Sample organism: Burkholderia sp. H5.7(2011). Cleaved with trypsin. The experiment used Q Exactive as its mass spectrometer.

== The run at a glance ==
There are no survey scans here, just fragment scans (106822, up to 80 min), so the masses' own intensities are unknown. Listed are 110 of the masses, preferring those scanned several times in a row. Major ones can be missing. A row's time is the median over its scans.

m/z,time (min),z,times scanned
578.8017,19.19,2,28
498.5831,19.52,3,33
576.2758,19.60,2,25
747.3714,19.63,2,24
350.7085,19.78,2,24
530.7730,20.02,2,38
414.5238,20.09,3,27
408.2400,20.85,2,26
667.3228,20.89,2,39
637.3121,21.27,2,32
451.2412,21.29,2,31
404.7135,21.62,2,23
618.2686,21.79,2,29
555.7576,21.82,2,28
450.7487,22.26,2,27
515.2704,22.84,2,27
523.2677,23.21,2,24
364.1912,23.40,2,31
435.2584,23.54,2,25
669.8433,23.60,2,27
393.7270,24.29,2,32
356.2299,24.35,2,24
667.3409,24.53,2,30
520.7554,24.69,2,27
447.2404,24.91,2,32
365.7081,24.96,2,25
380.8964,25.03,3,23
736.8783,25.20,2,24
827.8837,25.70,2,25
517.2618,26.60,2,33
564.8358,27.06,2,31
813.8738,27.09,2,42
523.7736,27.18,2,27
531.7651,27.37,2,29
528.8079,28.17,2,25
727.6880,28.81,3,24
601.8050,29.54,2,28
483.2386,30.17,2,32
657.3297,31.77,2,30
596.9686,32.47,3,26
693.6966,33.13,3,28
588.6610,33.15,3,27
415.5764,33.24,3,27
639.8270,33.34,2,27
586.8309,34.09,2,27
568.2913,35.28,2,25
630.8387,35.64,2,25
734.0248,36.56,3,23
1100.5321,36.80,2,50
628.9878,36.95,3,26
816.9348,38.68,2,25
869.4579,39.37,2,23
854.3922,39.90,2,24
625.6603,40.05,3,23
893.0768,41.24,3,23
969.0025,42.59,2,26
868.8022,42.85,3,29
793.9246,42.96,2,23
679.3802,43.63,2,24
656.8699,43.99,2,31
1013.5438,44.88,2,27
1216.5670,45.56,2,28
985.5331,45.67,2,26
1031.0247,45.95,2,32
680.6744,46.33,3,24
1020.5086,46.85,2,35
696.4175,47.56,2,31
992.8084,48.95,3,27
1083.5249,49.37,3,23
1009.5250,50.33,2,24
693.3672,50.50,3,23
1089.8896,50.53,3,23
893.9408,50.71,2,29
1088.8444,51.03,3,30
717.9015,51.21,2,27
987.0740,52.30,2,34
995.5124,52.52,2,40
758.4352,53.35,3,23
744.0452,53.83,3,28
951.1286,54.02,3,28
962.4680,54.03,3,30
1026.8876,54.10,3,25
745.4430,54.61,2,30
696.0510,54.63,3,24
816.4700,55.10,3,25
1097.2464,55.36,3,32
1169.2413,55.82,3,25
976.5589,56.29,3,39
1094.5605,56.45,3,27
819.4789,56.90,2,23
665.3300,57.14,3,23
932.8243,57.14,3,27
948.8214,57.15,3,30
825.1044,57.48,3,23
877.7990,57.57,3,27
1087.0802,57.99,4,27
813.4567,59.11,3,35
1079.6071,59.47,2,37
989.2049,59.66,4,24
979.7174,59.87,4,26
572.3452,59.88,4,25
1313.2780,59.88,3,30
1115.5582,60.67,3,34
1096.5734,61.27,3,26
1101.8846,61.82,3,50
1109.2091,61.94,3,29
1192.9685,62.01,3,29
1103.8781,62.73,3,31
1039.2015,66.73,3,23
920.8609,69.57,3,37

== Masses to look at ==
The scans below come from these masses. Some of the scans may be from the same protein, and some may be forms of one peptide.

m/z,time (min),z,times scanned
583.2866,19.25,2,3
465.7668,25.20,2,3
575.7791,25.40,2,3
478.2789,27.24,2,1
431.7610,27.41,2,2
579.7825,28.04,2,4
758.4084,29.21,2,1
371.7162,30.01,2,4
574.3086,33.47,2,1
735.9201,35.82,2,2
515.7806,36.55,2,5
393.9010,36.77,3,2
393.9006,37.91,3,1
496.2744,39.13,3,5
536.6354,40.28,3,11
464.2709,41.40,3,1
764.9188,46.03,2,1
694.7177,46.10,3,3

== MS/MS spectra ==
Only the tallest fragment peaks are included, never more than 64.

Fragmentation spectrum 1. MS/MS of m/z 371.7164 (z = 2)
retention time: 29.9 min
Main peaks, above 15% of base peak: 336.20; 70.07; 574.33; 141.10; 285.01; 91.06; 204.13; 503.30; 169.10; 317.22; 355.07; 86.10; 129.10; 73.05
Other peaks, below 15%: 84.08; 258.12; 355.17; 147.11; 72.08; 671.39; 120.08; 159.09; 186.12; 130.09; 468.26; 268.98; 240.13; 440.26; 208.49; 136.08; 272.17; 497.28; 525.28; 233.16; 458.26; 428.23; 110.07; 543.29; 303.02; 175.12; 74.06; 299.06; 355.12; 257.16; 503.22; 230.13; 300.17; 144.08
Suggested sequence: APAWLGK
Match confidence: almost certain
From: H-NS histone (BGV66_32735, A0A118N290, Burkholderia ubonensis)
Peak labels: 70.07 (imm(P)); 84.08 (imm(K-NH3)); 86.10 (imm(L/I)); 129.10 (y1-H2O+); 130.09 (y1-NH3+); 141.10 (a2+); 147.11 (y1+); 159.09 (imm(W)); 169.10 (b2+); 186.12 (y2-H2O+); 204.13 (y2+); 230.13 (internal AW-CO); 240.13 (b3+); 258.12 (internal AW); 272.17 (internal WL-CO); 300.17 (internal WL); 317.22 (y3+); 336.20 (y6++); 355.17 (internal PAW); 428.23 (internal AWLG); 468.26 (internal PAWL); 503.30 (y4+); 525.28 (internal PAWLG); 574.33 (y5+); 671.39 (y6+)

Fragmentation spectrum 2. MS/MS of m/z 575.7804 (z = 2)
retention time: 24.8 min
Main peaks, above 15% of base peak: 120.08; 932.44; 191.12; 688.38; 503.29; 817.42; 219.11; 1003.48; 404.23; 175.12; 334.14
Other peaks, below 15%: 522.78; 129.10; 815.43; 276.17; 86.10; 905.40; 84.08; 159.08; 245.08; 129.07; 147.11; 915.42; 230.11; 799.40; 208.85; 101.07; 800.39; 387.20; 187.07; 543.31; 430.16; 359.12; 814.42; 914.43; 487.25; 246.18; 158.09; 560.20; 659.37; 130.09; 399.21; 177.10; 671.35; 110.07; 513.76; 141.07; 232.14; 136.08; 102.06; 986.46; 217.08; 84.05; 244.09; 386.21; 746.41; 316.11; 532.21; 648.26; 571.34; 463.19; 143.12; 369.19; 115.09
Suggested sequence: FADENAVQTR
Match confidence: almost certain
From: Signal peptidase I (WT26_09000, A0A1B4PQB4, Burkholderia cepacia)
Peak labels: 84.05 (imm(E-H2O)); 101.07 (imm(Q)); 102.06 (imm(E)); 120.08 (imm(F)); 158.09 (y1-NH3+); 159.08 (internal AD-CO); 175.12 (y1+); 187.07 (internal AD); 191.12 (a2+); 217.08 (internal DE-CO); 219.11 (b2+); 230.11 (internal QT); 244.09 (internal EN); 245.08 (internal DE); 276.17 (y2+); 316.11 (internal ADE); 334.14 (b3+); 359.12 (internal DEN); 386.21 (y3-H2O+); 387.20 (y3-NH3+); 404.23 (y3+); 430.16 (internal ADEN); 463.19 (b4+); 503.29 (y4+); 560.20 (b5-NH3+); 648.26 (b6+); 671.35 (y6-NH3+); 688.38 (y6+); 800.39 (y7-NH3+); 817.42 (y7+); 914.43 (y8-H2O+); 915.42 (y8-NH3+); 932.44 (y8+); 986.46 (y9-NH3+); 1003.48 (y9+)

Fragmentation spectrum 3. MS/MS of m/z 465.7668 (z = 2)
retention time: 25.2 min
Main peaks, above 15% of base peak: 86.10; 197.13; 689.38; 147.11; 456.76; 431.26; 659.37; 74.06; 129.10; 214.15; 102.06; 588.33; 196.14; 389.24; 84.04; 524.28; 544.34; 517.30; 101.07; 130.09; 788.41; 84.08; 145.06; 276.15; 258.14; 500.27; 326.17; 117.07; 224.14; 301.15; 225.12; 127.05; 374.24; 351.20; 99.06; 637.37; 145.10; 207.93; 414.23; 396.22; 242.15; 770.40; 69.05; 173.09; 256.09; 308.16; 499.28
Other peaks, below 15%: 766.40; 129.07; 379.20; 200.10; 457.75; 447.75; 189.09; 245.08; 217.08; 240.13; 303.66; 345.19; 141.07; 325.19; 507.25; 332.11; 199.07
Suggested sequence: QLTAQLEK
Match confidence: almost certain
From: H-NS histone (BGV66_32735, A0A118N290, Burkholderia ubonensis)
Peak labels: 74.06 (imm(T)); 84.04 (imm(E-H2O)); 84.08 (imm(K-NH3)); 86.10 (imm(L/I)); 101.07 (a1+); 102.06 (imm(E)); 129.10 (y1-H2O+); 130.09 (y1-NH3+); 145.10 (internal TA-CO); 147.11 (y1+); 173.09 (internal TA); 200.10 (internal AQ); 214.15 (a2+); 224.14 (b2-H2O+); 225.12 (b2-NH3+); 242.15 (b2+); 258.14 (y2-H2O+); 276.15 (y2+); 301.15 (internal TAQ); 325.19 (b3-H2O+); 326.17 (b3-NH3+); 345.19 (y6++); 389.24 (y3+); 396.22 (b4-H2O+); 414.23 (b4+); 456.76 (parent-H2O++); 500.27 (y4-NH3+); 517.30 (y4+); 524.28 (b5-H2O+); 588.33 (y5+); 637.37 (b6-H2O+); 689.38 (y6+); 766.40 (b7-H2O+)

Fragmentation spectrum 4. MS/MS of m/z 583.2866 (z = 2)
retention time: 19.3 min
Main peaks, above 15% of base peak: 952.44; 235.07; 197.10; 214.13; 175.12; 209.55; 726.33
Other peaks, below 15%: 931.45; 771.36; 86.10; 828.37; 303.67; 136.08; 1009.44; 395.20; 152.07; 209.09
Suggested sequence: GRPETTEGYR
Match confidence: almost certain
From: Peptidase M61 domain-containing protein (NCTC10661_04619, A0AAE8NHT7, Burkholderia cepacia)
Peak labels: 136.08 (imm(Y)); 175.12 (y1+); 197.10 (b2-NH3+); 214.13 (b2+); 395.20 (y3+); 726.33 (y6+); 771.36 (b7+); 828.37 (b8+); 952.44 (y8+)

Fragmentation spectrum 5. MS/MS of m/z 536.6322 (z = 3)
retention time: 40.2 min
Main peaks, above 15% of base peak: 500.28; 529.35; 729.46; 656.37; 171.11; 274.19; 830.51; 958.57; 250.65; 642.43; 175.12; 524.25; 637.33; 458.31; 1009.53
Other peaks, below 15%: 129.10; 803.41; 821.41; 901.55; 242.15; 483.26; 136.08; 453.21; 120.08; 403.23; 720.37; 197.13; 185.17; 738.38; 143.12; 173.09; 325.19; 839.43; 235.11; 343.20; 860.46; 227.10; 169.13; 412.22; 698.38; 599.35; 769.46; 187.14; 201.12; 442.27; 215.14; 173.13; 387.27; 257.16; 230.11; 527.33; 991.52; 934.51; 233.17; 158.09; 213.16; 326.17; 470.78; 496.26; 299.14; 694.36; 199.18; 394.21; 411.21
Suggested sequence: SDIHALTTLGVPEVR
Match confidence: almost certain
From: Aspartate carbamoyltransferase (pyrB, A0A0J5W6C7, Burkholderia cepacia)
Peak labels: 143.12 (internal LG-CO); 158.09 (y1-NH3+); 169.13 (internal VP-CO); 171.11 (internal LG); 175.12 (y1+); 187.14 (internal LT-CO); 197.13 (internal VP); 215.14 (internal LT); 227.10 (internal PE); 250.65 (y4++); 257.16 (y2-NH3+); 274.19 (y2+); 326.17 (internal VPE); 403.23 (y3+); 411.21 (b8-H2O++); 453.21 (b4+); 483.26 (y4-NH3+); 500.28 (y4+); 524.25 (b5+); 599.35 (y5+); 637.33 (b6+); 656.37 (y6+); 720.37 (b7-H2O+); 738.38 (b7+); 769.46 (y7+); 821.41 (b8-H2O+); 839.43 (b8+); 934.51 (b9-H2O+); 991.52 (b10-H2O+); 1009.53 (b10+)

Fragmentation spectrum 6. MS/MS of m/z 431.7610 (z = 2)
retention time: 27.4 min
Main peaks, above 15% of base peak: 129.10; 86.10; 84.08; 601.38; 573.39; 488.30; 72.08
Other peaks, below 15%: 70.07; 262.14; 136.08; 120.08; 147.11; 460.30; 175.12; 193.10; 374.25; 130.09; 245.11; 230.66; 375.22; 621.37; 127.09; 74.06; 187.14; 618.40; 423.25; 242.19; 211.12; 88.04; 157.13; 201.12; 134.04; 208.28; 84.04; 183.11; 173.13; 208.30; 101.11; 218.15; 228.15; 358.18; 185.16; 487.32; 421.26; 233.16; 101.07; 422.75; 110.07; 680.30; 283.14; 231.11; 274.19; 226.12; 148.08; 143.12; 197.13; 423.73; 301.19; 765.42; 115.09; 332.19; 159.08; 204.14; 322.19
Suggested sequence: ARFLIKD
Match confidence: highly likely
From: H-NS histone (BGV66_32735, A0A118N290, Burkholderia ubonensis)
Peak labels: 84.08 (imm(K-NH3)); 86.10 (imm(L/I)); 88.04 (imm(D)); 101.11 (imm(K)); 120.08 (imm(F)); 134.04 (y1+); 211.12 (b2-NH3+); 228.15 (b2+); 245.11 (y2-NH3+); 262.14 (y2+); 358.18 (b3-NH3+); 375.22 (b3+); 422.75 (parent-H2O++); 423.25 (parent-NH3++); 460.30 (a4+); 488.30 (b4+); 573.39 (a5+); 601.38 (b5+)

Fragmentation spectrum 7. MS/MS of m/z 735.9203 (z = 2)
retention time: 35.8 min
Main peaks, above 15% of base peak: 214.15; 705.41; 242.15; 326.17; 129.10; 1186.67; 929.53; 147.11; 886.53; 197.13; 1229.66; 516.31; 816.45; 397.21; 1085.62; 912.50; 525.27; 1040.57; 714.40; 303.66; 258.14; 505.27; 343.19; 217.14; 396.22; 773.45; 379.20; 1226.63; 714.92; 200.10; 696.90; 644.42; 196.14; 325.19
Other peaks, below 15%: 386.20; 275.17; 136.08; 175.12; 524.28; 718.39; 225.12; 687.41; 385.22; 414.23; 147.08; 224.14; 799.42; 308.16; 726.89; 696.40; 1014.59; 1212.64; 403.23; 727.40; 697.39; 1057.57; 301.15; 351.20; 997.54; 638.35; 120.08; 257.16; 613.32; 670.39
Relative to scan 3, this peptide measures about 540.31 Da heavier. The peaks in common include that scan's b2+, b4+ and y1+. Shifted by that mass: that scan's y2+ to 816.45 (y6+ here), y3+ to 929.53 (y7+ here), y6+ to 1229.66 (y10+ here).
Suggested sequence: QLTAQLEK(carb)LQQK
Match confidence: highly likely
From: H-NS histone (BGV66_32735, A0A118N290, Burkholderia ubonensis)
Peak labels: 129.10 (y1-H2O+); 147.11 (y1+); 200.10 (internal AQ); 214.15 (a2+); 224.14 (b2-H2O+); 225.12 (b2-NH3+); 242.15 (b2+); 257.16 (y2-H2O+); 258.14 (y2-NH3+); 275.17 (y2+); 301.15 (internal EK(carb)); 325.19 (b3-H2O+); 326.17 (b3-NH3+); 343.19 (b3+); 385.22 (y3-H2O+); 386.20 (y3-NH3+); 396.22 (b4-H2O+); 397.21 (b4-NH3+); 403.23 (y3+); 414.23 (b4+); 516.31 (y4+); 524.28 (b5-H2O+); 525.27 (b5-NH3+); 638.35 (b6-NH3+); 670.39 (y5-NH3+); 687.41 (y5+); 727.40 (parent-NH3++); 799.42 (y6-NH3+); 816.45 (y6+); 912.50 (y7-NH3+); 929.53 (y7+); 1040.57 (y8-NH3+); 1057.57 (y8+); 1212.64 (y10-NH3+); 1229.66 (y10+)

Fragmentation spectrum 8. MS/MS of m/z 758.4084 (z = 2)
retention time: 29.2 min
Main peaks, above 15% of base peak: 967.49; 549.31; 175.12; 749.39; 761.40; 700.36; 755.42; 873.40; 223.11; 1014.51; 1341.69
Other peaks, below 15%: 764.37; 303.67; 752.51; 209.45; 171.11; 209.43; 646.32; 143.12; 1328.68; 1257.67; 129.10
Suggested sequence: VAASGVNRPDVFQR
Match confidence: highly likely
From: NAD(P)H-quinone oxidoreductase (WK53_00640, A0AAW3NAE3, Burkholderia ubonensis)
Peak labels: 143.12 (a2+); 171.11 (b2+); 175.12 (y1+); 549.31 (y4+); 700.36 (y13-NH3++); 749.39 (parent-H2O++); 755.42 (b8+); 761.40 (y6+); 967.49 (b10+); 1014.51 (y8-NH3+); 1328.68 (y12-NH3+); 1341.69 (b13+)

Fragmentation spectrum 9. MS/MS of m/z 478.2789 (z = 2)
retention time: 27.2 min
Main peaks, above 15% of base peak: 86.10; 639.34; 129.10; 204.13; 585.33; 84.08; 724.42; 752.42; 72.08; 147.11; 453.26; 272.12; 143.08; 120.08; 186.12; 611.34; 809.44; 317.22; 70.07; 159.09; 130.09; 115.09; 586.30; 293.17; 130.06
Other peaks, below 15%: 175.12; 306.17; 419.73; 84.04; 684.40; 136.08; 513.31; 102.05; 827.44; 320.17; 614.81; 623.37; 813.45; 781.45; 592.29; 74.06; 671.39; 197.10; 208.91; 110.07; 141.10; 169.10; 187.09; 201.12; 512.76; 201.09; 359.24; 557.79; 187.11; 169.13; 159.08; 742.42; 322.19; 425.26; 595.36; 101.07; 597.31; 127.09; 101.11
Relative to scan 1, the neutral mass is about 213.12 Da heavier. Shared peaks include that scan's y1+, y2+, y3+ and y6+. Shifted by that mass: that scan's b3+ to 453.26 (b5+ here).
Suggested sequence: GRAPAWLGK
Match confidence: almost certain
From: H-NS histone (BGV66_32735, A0A118N290, Burkholderia ubonensis)
Peak labels: 70.07 (imm(P)); 84.08 (imm(K-NH3)); 86.10 (imm(L/I)); 101.11 (imm(K)); 129.10 (y1-H2O+); 130.09 (y1-NH3+); 141.10 (internal AP-CO); 147.11 (y1+); 159.09 (imm(W)); 169.10 (internal AP); 186.12 (y2-H2O+); 187.11 (y2-NH3+); 197.10 (b2-NH3+); 204.13 (y2+); 317.22 (y3+); 320.17 (b6++); 425.26 (a5+); 453.26 (b5+); 611.34 (a6+); 639.34 (b6+); 671.39 (y6+); 724.42 (a7+); 742.42 (y7+); 752.42 (b7+); 781.45 (a8+); 809.44 (b8+)

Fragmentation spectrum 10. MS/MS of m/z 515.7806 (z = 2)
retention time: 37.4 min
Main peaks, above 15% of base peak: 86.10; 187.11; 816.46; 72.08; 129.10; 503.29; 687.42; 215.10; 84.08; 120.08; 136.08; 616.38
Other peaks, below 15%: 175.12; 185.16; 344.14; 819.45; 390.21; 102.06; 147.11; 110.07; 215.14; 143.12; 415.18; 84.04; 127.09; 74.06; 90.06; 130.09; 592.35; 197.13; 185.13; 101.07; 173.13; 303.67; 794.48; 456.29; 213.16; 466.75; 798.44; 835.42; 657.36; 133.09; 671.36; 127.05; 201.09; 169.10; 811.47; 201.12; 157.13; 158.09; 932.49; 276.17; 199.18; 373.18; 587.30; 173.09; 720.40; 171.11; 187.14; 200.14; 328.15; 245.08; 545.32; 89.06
Suggested sequence: DVEAILNTR
Match confidence: almost certain
From: 25-like lysozyme family protein (DM43_6209, A0AA88Z8A1, Burkholderia cepacia)
Peak labels: 72.08 (imm(V)); 74.06 (imm(T)); 84.04 (imm(E-H2O)); 86.10 (imm(L/I)); 102.06 (imm(E)); 157.13 (internal AI-CO); 158.09 (y1-NH3+); 173.09 (internal EA-CO); 175.12 (y1+); 185.13 (internal AI); 187.11 (a2+); 201.09 (internal EA); 215.10 (b2+); 276.17 (y2+); 344.14 (b3+); 373.18 (y3-NH3+); 390.21 (y3+); 415.18 (b4+); 503.29 (y4+); 616.38 (y5+); 687.42 (y6+); 798.44 (y7-H2O+); 816.46 (y7+)

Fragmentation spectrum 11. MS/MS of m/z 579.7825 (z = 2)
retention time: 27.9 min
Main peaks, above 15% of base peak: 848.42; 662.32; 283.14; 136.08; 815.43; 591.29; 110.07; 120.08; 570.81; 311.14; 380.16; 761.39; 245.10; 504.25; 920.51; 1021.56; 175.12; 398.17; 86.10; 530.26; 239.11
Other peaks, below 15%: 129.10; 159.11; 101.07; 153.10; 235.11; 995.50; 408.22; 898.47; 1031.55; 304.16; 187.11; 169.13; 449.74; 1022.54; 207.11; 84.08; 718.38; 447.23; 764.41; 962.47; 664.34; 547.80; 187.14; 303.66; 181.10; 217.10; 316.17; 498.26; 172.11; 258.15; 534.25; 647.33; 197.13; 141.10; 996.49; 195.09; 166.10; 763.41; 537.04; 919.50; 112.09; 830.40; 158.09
Suggested sequence: YFSERATER
Match confidence: highly likely
From: DUF6895 domain-containing protein (WK57_19930, A0AA40R7F2, Burkholderia ubonensis)
Peak labels: 112.09 (imm(R-NH3)); 120.08 (imm(F)); 136.08 (imm(Y)); 158.09 (y1-NH3+); 175.12 (y1+); 207.11 (internal FS-CO); 217.10 (internal FS-H2O); 235.11 (internal FS); 283.14 (a2+); 304.16 (y2+); 311.14 (b2+); 380.16 (b3-H2O+); 398.17 (b3+); 761.39 (y6+); 830.40 (y7-H2O+); 848.42 (y7+); 995.50 (y8+)
Apparently also in the isolation window: VPM(ox)PALTEER, charge 2, m/z 579.80; its peaks: 197.13 (b2+); 534.25 (y4+); 647.33 (y5+); 718.38 (y6+); 815.43 (y7+)

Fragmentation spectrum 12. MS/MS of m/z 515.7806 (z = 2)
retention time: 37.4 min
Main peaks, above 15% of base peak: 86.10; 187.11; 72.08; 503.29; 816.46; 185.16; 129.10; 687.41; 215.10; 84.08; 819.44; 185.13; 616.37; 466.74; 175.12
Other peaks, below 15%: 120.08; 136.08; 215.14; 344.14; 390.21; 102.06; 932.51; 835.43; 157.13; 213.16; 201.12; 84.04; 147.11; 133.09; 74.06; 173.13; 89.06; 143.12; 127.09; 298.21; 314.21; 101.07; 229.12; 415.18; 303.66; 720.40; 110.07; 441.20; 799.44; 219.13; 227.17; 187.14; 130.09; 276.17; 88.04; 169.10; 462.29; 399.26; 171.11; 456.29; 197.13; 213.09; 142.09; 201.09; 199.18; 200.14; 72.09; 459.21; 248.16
Same precursor as scan 10 and at about the same time. Shared peaks include scan 10's b4+, y1+, y2+, y3+, y4+, y5+, y6+ and y7+.
Suggested sequence: DVEAILNTR
Match confidence: almost certain
From: 25-like lysozyme family protein (DM43_6209, A0AA88Z8A1, Burkholderia cepacia)
Peak labels: 72.08 (imm(V)); 74.06 (imm(T)); 84.04 (imm(E-H2O)); 86.10 (imm(L/I)); 88.04 (a1+); 102.06 (imm(E)); 157.13 (internal AI-CO); 175.12 (y1+); 185.13 (internal AI); 187.11 (a2+); 199.18 (internal IL-CO); 201.09 (internal EA); 201.12 (internal VE-CO); 215.10 (b2+); 227.17 (internal IL); 229.12 (internal VE); 276.17 (y2+); 298.21 (internal AIL); 344.14 (b3+); 390.21 (y3+); 415.18 (b4+); 503.29 (y4+); 616.37 (y5+); 687.41 (y6+); 799.44 (y7-NH3+); 816.46 (y7+)

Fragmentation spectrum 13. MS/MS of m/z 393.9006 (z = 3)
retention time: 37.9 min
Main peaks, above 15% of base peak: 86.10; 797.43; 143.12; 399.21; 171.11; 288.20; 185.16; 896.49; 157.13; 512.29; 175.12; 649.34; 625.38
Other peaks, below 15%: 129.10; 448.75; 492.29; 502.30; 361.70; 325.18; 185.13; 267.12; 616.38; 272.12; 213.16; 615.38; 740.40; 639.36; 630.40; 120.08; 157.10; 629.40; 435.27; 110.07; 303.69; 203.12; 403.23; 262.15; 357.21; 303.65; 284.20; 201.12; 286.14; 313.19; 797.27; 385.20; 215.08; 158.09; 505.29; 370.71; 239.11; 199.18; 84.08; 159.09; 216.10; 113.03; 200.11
Suggested sequence: VAIVGDILHSR
Match confidence: almost certain
From: Aspartate carbamoyltransferase (pyrB, A0A0J5W6C7, Burkholderia cepacia)
Peak labels: 86.10 (imm(L/I)); 110.07 (imm(H)); 129.10 (internal VG-CO); 143.12 (a2+); 157.10 (internal VG); 157.13 (internal AI-CO); 158.09 (y1-NH3+); 171.11 (b2+); 175.12 (y1+); 185.13 (internal AI); 185.16 (internal IV-CO); 200.11 (y3++); 213.16 (internal IV); 262.15 (y2+); 272.12 (internal VGD); 284.20 (b3+); 286.14 (internal GDI); 313.19 (y5++); 361.70 (y6-H2O++); 370.71 (y6++); 399.21 (y3+); 448.75 (y8++); 505.29 (y9++); 512.29 (y4+); 625.38 (y5+); 740.40 (y6+); 797.43 (y7+); 896.49 (y8+)

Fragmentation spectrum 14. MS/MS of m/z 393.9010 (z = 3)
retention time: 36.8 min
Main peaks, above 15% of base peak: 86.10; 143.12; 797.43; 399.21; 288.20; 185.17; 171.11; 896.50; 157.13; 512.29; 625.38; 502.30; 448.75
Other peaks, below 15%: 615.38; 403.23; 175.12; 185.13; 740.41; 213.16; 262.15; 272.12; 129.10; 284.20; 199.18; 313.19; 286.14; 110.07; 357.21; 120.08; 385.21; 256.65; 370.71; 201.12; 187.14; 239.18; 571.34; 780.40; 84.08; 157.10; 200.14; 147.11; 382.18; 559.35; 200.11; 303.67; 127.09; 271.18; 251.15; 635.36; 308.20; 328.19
The same precursor as scan 13. The peaks in common include scan 13's y4+, y5+, y5++, y6+, y6++, y7+, y8+ and y8++.
Suggested sequence: VAIVGDILHSR
Match confidence: almost certain
From: Aspartate carbamoyltransferase (pyrB, A0A0J5W6C7, Burkholderia cepacia)
Peak labels: 86.10 (imm(L/I)); 110.07 (imm(H)); 129.10 (internal VG-CO); 143.12 (a2+); 157.10 (internal VG); 157.13 (internal AI-CO); 171.11 (b2+); 175.12 (y1+); 185.13 (internal AI); 185.17 (internal IV-CO); 200.11 (y3++); 213.16 (internal IV); 251.15 (internal LH); 256.65 (y4++); 262.15 (y2+); 272.12 (internal VGD); 284.20 (b3+); 286.14 (internal GDI); 313.19 (y5++); 370.71 (y6++); 382.18 (y3-NH3+); 385.21 (internal IVGD); 399.21 (y3+); 448.75 (y8++); 512.29 (y4+); 625.38 (y5+); 740.41 (y6+); 780.40 (y7-NH3+); 797.43 (y7+); 896.50 (y8+)

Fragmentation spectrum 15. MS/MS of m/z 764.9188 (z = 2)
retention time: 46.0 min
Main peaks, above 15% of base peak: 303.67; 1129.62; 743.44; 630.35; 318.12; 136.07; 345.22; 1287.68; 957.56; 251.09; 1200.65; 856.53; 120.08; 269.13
Suggested sequence: AGLSAGDTLIAVDGLR
Match confidence: almost certain
From: Peptidase M61 domain-containing protein (NCTC10661_04619, A0AAE8NHT7, Burkholderia cepacia)
Peak labels: 345.22 (y3+); 630.35 (y6+); 743.44 (y7+); 856.53 (y8+); 957.56 (y9+); 1129.62 (y11+); 1200.65 (y12+); 1287.68 (y13+)

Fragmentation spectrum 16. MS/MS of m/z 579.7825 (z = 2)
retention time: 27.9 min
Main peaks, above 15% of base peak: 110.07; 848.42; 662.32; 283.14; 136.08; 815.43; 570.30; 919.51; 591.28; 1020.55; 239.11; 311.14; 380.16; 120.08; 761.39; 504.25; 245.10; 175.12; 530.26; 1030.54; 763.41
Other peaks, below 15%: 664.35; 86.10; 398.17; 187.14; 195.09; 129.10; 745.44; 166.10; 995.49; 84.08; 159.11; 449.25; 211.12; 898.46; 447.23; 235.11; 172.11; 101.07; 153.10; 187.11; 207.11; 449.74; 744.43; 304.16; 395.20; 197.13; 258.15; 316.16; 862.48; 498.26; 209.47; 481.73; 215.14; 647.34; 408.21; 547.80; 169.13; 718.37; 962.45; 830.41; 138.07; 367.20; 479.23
Same precursor as scan 11 and at about the same time. The peaks in common include scan 11's b2+, b3+, y1+, y2+, y6+, y7+ and y8+.
Suggested sequence: YFSERATER
Match confidence: highly likely
From: DUF6895 domain-containing protein (WK57_19930, A0AA40R7F2, Burkholderia ubonensis)
Peak labels: 120.08 (imm(F)); 136.08 (imm(Y)); 175.12 (y1+); 283.14 (a2+); 304.16 (y2+); 311.14 (b2+); 380.16 (b3-H2O+); 398.17 (b3+); 761.39 (y6+); 830.41 (y7-H2O+); 848.42 (y7+); 995.49 (y8+)

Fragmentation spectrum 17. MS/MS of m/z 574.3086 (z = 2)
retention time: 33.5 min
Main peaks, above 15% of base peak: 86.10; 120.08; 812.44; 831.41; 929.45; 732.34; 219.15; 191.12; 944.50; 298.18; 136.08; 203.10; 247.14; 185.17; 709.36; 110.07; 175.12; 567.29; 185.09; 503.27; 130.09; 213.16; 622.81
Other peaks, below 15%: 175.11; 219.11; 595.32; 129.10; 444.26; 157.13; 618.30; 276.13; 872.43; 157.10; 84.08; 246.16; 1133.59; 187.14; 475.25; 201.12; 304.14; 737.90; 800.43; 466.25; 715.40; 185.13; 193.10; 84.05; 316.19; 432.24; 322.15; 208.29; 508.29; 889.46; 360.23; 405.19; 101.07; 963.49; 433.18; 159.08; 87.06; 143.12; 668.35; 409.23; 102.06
Suggested sequence: IAYDQLPTAR
Match confidence: about even
Competing matches: LAYDQLPTAR [about even]
The I/L forms fit the peaks equally well.
From: L-arabinose-binding periplasmic protein (DPR02_25835, A0AAQ0JHQ1, Burkholderia cepacia), if the peptide is right
Peak labels, assuming the first: 84.05 (imm(Q-NH3)); 86.10 (imm(L/I)); 101.07 (imm(Q)); 136.08 (imm(Y)); 157.13 (a2+); 175.12 (y1+); 185.13 (b2+); 246.16 (y2+); 444.26 (y4+); 800.43 (y7+); 963.49 (y8+)
Apparently also in the isolation window: TTIVNDAWAR, charge 2, m/z 573.80; its peaks: 203.10 (b2+); 316.19 (b3+); 432.24 (y3+); 503.27 (y4+); 618.30 (y5+); 732.34 (y6+); 831.41 (y7+); 944.50 (y8+)

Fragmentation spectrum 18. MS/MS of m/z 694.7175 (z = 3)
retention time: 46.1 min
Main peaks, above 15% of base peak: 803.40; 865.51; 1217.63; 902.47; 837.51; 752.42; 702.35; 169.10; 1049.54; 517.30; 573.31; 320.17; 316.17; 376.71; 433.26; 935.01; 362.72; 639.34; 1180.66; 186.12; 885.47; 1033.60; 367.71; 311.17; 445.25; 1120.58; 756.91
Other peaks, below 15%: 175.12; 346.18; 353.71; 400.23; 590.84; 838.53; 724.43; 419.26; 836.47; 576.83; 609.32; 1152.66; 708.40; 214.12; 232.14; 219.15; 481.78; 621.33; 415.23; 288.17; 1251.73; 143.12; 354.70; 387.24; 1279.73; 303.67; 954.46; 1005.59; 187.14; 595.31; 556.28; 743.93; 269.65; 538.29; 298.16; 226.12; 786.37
Suggested sequence: DLPLAELLAPFGVMLTPDVA
Match confidence: about even
Competing matches: DLPLAELLPAFGVMLTPDVA [less likely]; DLPLAELLAPFVGMLTPDVA [less likely]
Two adjacent residues could be the other way round.
From: Peptidase M61 domain-containing protein (NCTC10661_04619, A0AAE8NHT7, Burkholderia cepacia), if the peptide is right
Peak labels, assuming the first: 316.17 (internal APF); 346.18 (internal MLT); 445.25 (internal VMLT); 621.33 (b6-H2O+); 639.34 (b6+); 724.43 (a7+); 752.42 (b7+); 837.51 (a8+); 865.51 (b8+); 902.47 (y9+); 1033.60 (b10+); 1049.54 (y10+); 1180.66 (b11+); 1217.63 (y12+)

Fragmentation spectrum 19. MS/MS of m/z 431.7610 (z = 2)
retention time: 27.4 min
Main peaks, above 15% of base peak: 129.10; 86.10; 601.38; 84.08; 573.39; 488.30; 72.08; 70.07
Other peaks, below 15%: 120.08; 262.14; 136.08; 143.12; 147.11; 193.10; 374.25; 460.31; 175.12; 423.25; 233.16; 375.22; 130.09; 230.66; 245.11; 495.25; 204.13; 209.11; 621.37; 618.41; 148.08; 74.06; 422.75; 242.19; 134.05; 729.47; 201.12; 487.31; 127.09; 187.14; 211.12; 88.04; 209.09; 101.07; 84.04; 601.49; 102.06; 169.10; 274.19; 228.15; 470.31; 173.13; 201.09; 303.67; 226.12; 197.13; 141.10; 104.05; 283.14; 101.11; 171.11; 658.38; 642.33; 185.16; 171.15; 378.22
The same precursor as scan 6 and at about the same time. Recurring here: that scan's b2+, b3+, b4+, b5+, y1+ and y2+.
Suggested sequence: ARFLIKD
Match confidence: highly likely
From: H-NS histone (BGV66_32735, A0A118N290, Burkholderia ubonensis)
Peak labels: 84.08 (imm(K-NH3)); 86.10 (imm(L/I)); 88.04 (imm(D)); 101.11 (imm(K)); 120.08 (imm(F)); 134.05 (y1+); 211.12 (b2-NH3+); 228.15 (b2+); 245.11 (y2-NH3+); 262.14 (y2+); 375.22 (b3+); 422.75 (parent-H2O++); 423.25 (parent-NH3++); 460.31 (a4+); 488.30 (b4+); 573.39 (a5+); 601.38 (b5+); 729.47 (b6+)

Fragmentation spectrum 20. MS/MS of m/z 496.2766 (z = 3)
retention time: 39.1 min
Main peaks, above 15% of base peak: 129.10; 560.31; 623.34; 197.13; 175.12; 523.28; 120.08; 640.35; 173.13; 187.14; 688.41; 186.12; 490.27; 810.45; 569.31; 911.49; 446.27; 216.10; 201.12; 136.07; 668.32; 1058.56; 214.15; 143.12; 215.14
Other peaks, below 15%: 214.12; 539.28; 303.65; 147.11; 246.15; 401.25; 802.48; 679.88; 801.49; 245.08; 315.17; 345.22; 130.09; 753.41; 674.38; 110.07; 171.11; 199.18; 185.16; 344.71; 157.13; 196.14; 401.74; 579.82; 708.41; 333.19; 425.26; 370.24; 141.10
Suggested sequence: QLSLDELKNTVAR
Match confidence: almost certain
From: 25-like lysozyme family protein (DM43_6209, A0AA88Z8A1, Burkholderia cepacia)
Peak labels: 175.12 (y1+); 214.15 (a2+); 246.15 (y2+); 315.17 (internal NTV); 344.71 (y6++); 345.22 (y3+); 401.25 (y7++); 446.27 (y4+); 490.27 (parent-H2O+++); 523.28 (y9++); 539.28 (b5-H2O+); 560.31 (y5+); 579.82 (y10++); 623.34 (y11++); 668.32 (b6-H2O+); 679.88 (y12++); 688.41 (y6+); 801.49 (y7+)
Apparently also in the isolation window: ITNVFTGIAGSHIR, charge 3, m/z 495.95; its peaks: 215.14 (b2+); 425.26 (y3+); 569.31 (y5+); 640.35 (y6+); 810.45 (y8+)

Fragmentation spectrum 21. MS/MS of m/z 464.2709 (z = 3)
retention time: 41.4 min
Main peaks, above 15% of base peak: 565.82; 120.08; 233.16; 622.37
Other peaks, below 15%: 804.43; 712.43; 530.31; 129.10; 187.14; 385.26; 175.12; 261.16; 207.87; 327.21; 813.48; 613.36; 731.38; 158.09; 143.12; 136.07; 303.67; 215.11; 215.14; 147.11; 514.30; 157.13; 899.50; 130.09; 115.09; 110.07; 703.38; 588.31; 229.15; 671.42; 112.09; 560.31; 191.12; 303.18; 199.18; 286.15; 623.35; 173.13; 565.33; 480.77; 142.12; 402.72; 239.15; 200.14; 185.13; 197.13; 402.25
Suggested sequence: FLAVRPFSAVAGR
Match confidence: almost certain
From: Peptidase S8 (C5615_17890, A0A2S8IRM9, Burkholderia cepacia)
Peak labels: 112.09 (imm(R-NH3)); 120.08 (imm(F)); 157.13 (internal LA-CO); 158.09 (y1-NH3+); 175.12 (y1+); 185.13 (internal LA); 215.11 (y2-NH3+); 233.16 (a2+); 261.16 (b2+); 286.15 (y3-NH3+); 303.18 (y3+); 327.21 (internal AVR); 402.25 (y4+); 402.72 (y8++); 480.77 (y9++); 530.31 (y10++); 560.31 (y6+); 565.82 (y11++); 613.36 (y12-H2O++); 622.37 (y12++); 804.43 (y8+); 813.48 (b7-H2O+)

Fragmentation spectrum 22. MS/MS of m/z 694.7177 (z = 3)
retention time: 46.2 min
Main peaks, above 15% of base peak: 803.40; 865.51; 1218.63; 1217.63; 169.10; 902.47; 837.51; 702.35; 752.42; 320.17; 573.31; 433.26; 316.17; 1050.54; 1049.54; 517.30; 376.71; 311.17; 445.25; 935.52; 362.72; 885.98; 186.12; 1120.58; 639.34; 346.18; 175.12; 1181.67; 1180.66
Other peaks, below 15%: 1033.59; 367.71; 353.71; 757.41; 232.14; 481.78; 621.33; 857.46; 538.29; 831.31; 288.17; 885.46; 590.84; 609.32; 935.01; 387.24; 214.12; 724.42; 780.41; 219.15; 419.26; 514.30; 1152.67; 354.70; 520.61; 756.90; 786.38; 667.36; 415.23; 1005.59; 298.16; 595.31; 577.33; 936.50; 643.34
Suggested sequence: DLPLAELLAPFGVMLTPDVA
Match confidence: about even
Competing matches: DLPLAELLPAFGVMLTPDVA [less likely]
Two adjacent residues could be the other way round.
From: Peptidase M61 domain-containing protein (NCTC10661_04619, A0AAE8NHT7, Burkholderia cepacia), if the peptide is right
Peak labels, assuming the first: 316.17 (internal APF); 346.18 (internal MLT); 445.25 (internal VMLT); 621.33 (b6-H2O+); 639.34 (b6+); 752.42 (b7+); 837.51 (a8+); 865.51 (b8+); 902.47 (y9+); 1033.59 (b10+); 1049.54 (y10+); 1050.54 (y10+ 13C); 1152.67 (a11+); 1180.66 (b11+); 1181.67 (b11+ 13C); 1217.63 (y12+); 1218.63 (y12+ 13C)

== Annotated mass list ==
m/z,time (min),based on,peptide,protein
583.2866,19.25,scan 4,GRPETTEGYR,Peptidase M61 domain-containing protein (A0AAE8NHT7)
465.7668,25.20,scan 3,QLTAQLEK,H-NS histone (A0A118N290)
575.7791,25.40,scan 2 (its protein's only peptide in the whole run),FADENAVQTR,Signal peptidase I (A0A1B4PQB4) (rests on one peptide)
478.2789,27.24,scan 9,GRAPAWLGK,H-NS histone (A0A118N290)
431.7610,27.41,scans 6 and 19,ARFLIKD,H-NS histone (A0A118N290)
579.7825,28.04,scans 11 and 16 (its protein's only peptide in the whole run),YFSERATER,DUF6895 domain-containing protein (A0AA40R7F2) (rests on one peptide)
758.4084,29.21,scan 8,VAASGVNRPDVFQR,NAD(P)H-quinone oxidoreductase (A0AAW3NAE3)
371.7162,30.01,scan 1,APAWLGK,H-NS histone (A0A118N290)
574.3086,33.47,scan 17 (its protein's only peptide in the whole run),IAYDQLPTAR (only a guess),"L-arabinose-binding periplasmic protein (A0AAQ0JHQ1), if the peptide is right (rests on one peptide)"
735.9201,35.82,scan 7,QLTAQLEK(carb)LQQK,H-NS histone (A0A118N290)
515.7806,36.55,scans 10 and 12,DVEAILNTR,25-like lysozyme family protein (A0AA88Z8A1)
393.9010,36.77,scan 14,VAIVGDILHSR,pyrB
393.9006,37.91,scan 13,VAIVGDILHSR,pyrB
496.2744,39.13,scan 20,QLSLDELKNTVAR,25-like lysozyme family protein (A0AA88Z8A1)
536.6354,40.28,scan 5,SDIHALTTLGVPEVR,pyrB
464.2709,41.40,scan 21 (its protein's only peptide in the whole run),FLAVRPFSAVAGR,Peptidase S8 (A0A2S8IRM9) (rests on one peptide)
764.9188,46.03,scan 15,AGLSAGDTLIAVDGLR,Peptidase M61 domain-containing protein (A0AAE8NHT7)
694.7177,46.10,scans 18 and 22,DLPLAELLAPFGVMLTPDVA (uncertain),"Peptidase M61 domain-containing protein (A0AAE8NHT7), if the peptide is right"

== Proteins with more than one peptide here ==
- Scans 1, 3, 6, 7, 9 and 19: 5 peptides of H-NS histone (BGV66_32735, A0A118N290, Burkholderia ubonensis). These scans cover residues 6-17, 79-87 and 90-96 of its 96 residues.
- Scans 4 and 15: 2 peptides of Peptidase M61 domain-containing protein (NCTC10661_04619, A0AAE8NHT7, Burkholderia cepacia). These scans cover residues 269-278 and 519-534 of its 599 residues. Scans 18 and 22 may belong here too.
- Scans 5, 13 and 14: 2 peptides of Aspartate carbamoyltransferase (pyrB, A0A0J5W6C7, Burkholderia cepacia). These scans cover residues 194-204 and 208-222 of its 343 residues.
- Scans 10, 12 and 20: 2 peptides of 25-like lysozyme family protein (DM43_6209, A0AA88Z8A1, Burkholderia cepacia). These scans cover residues 27-48 of its 161 residues.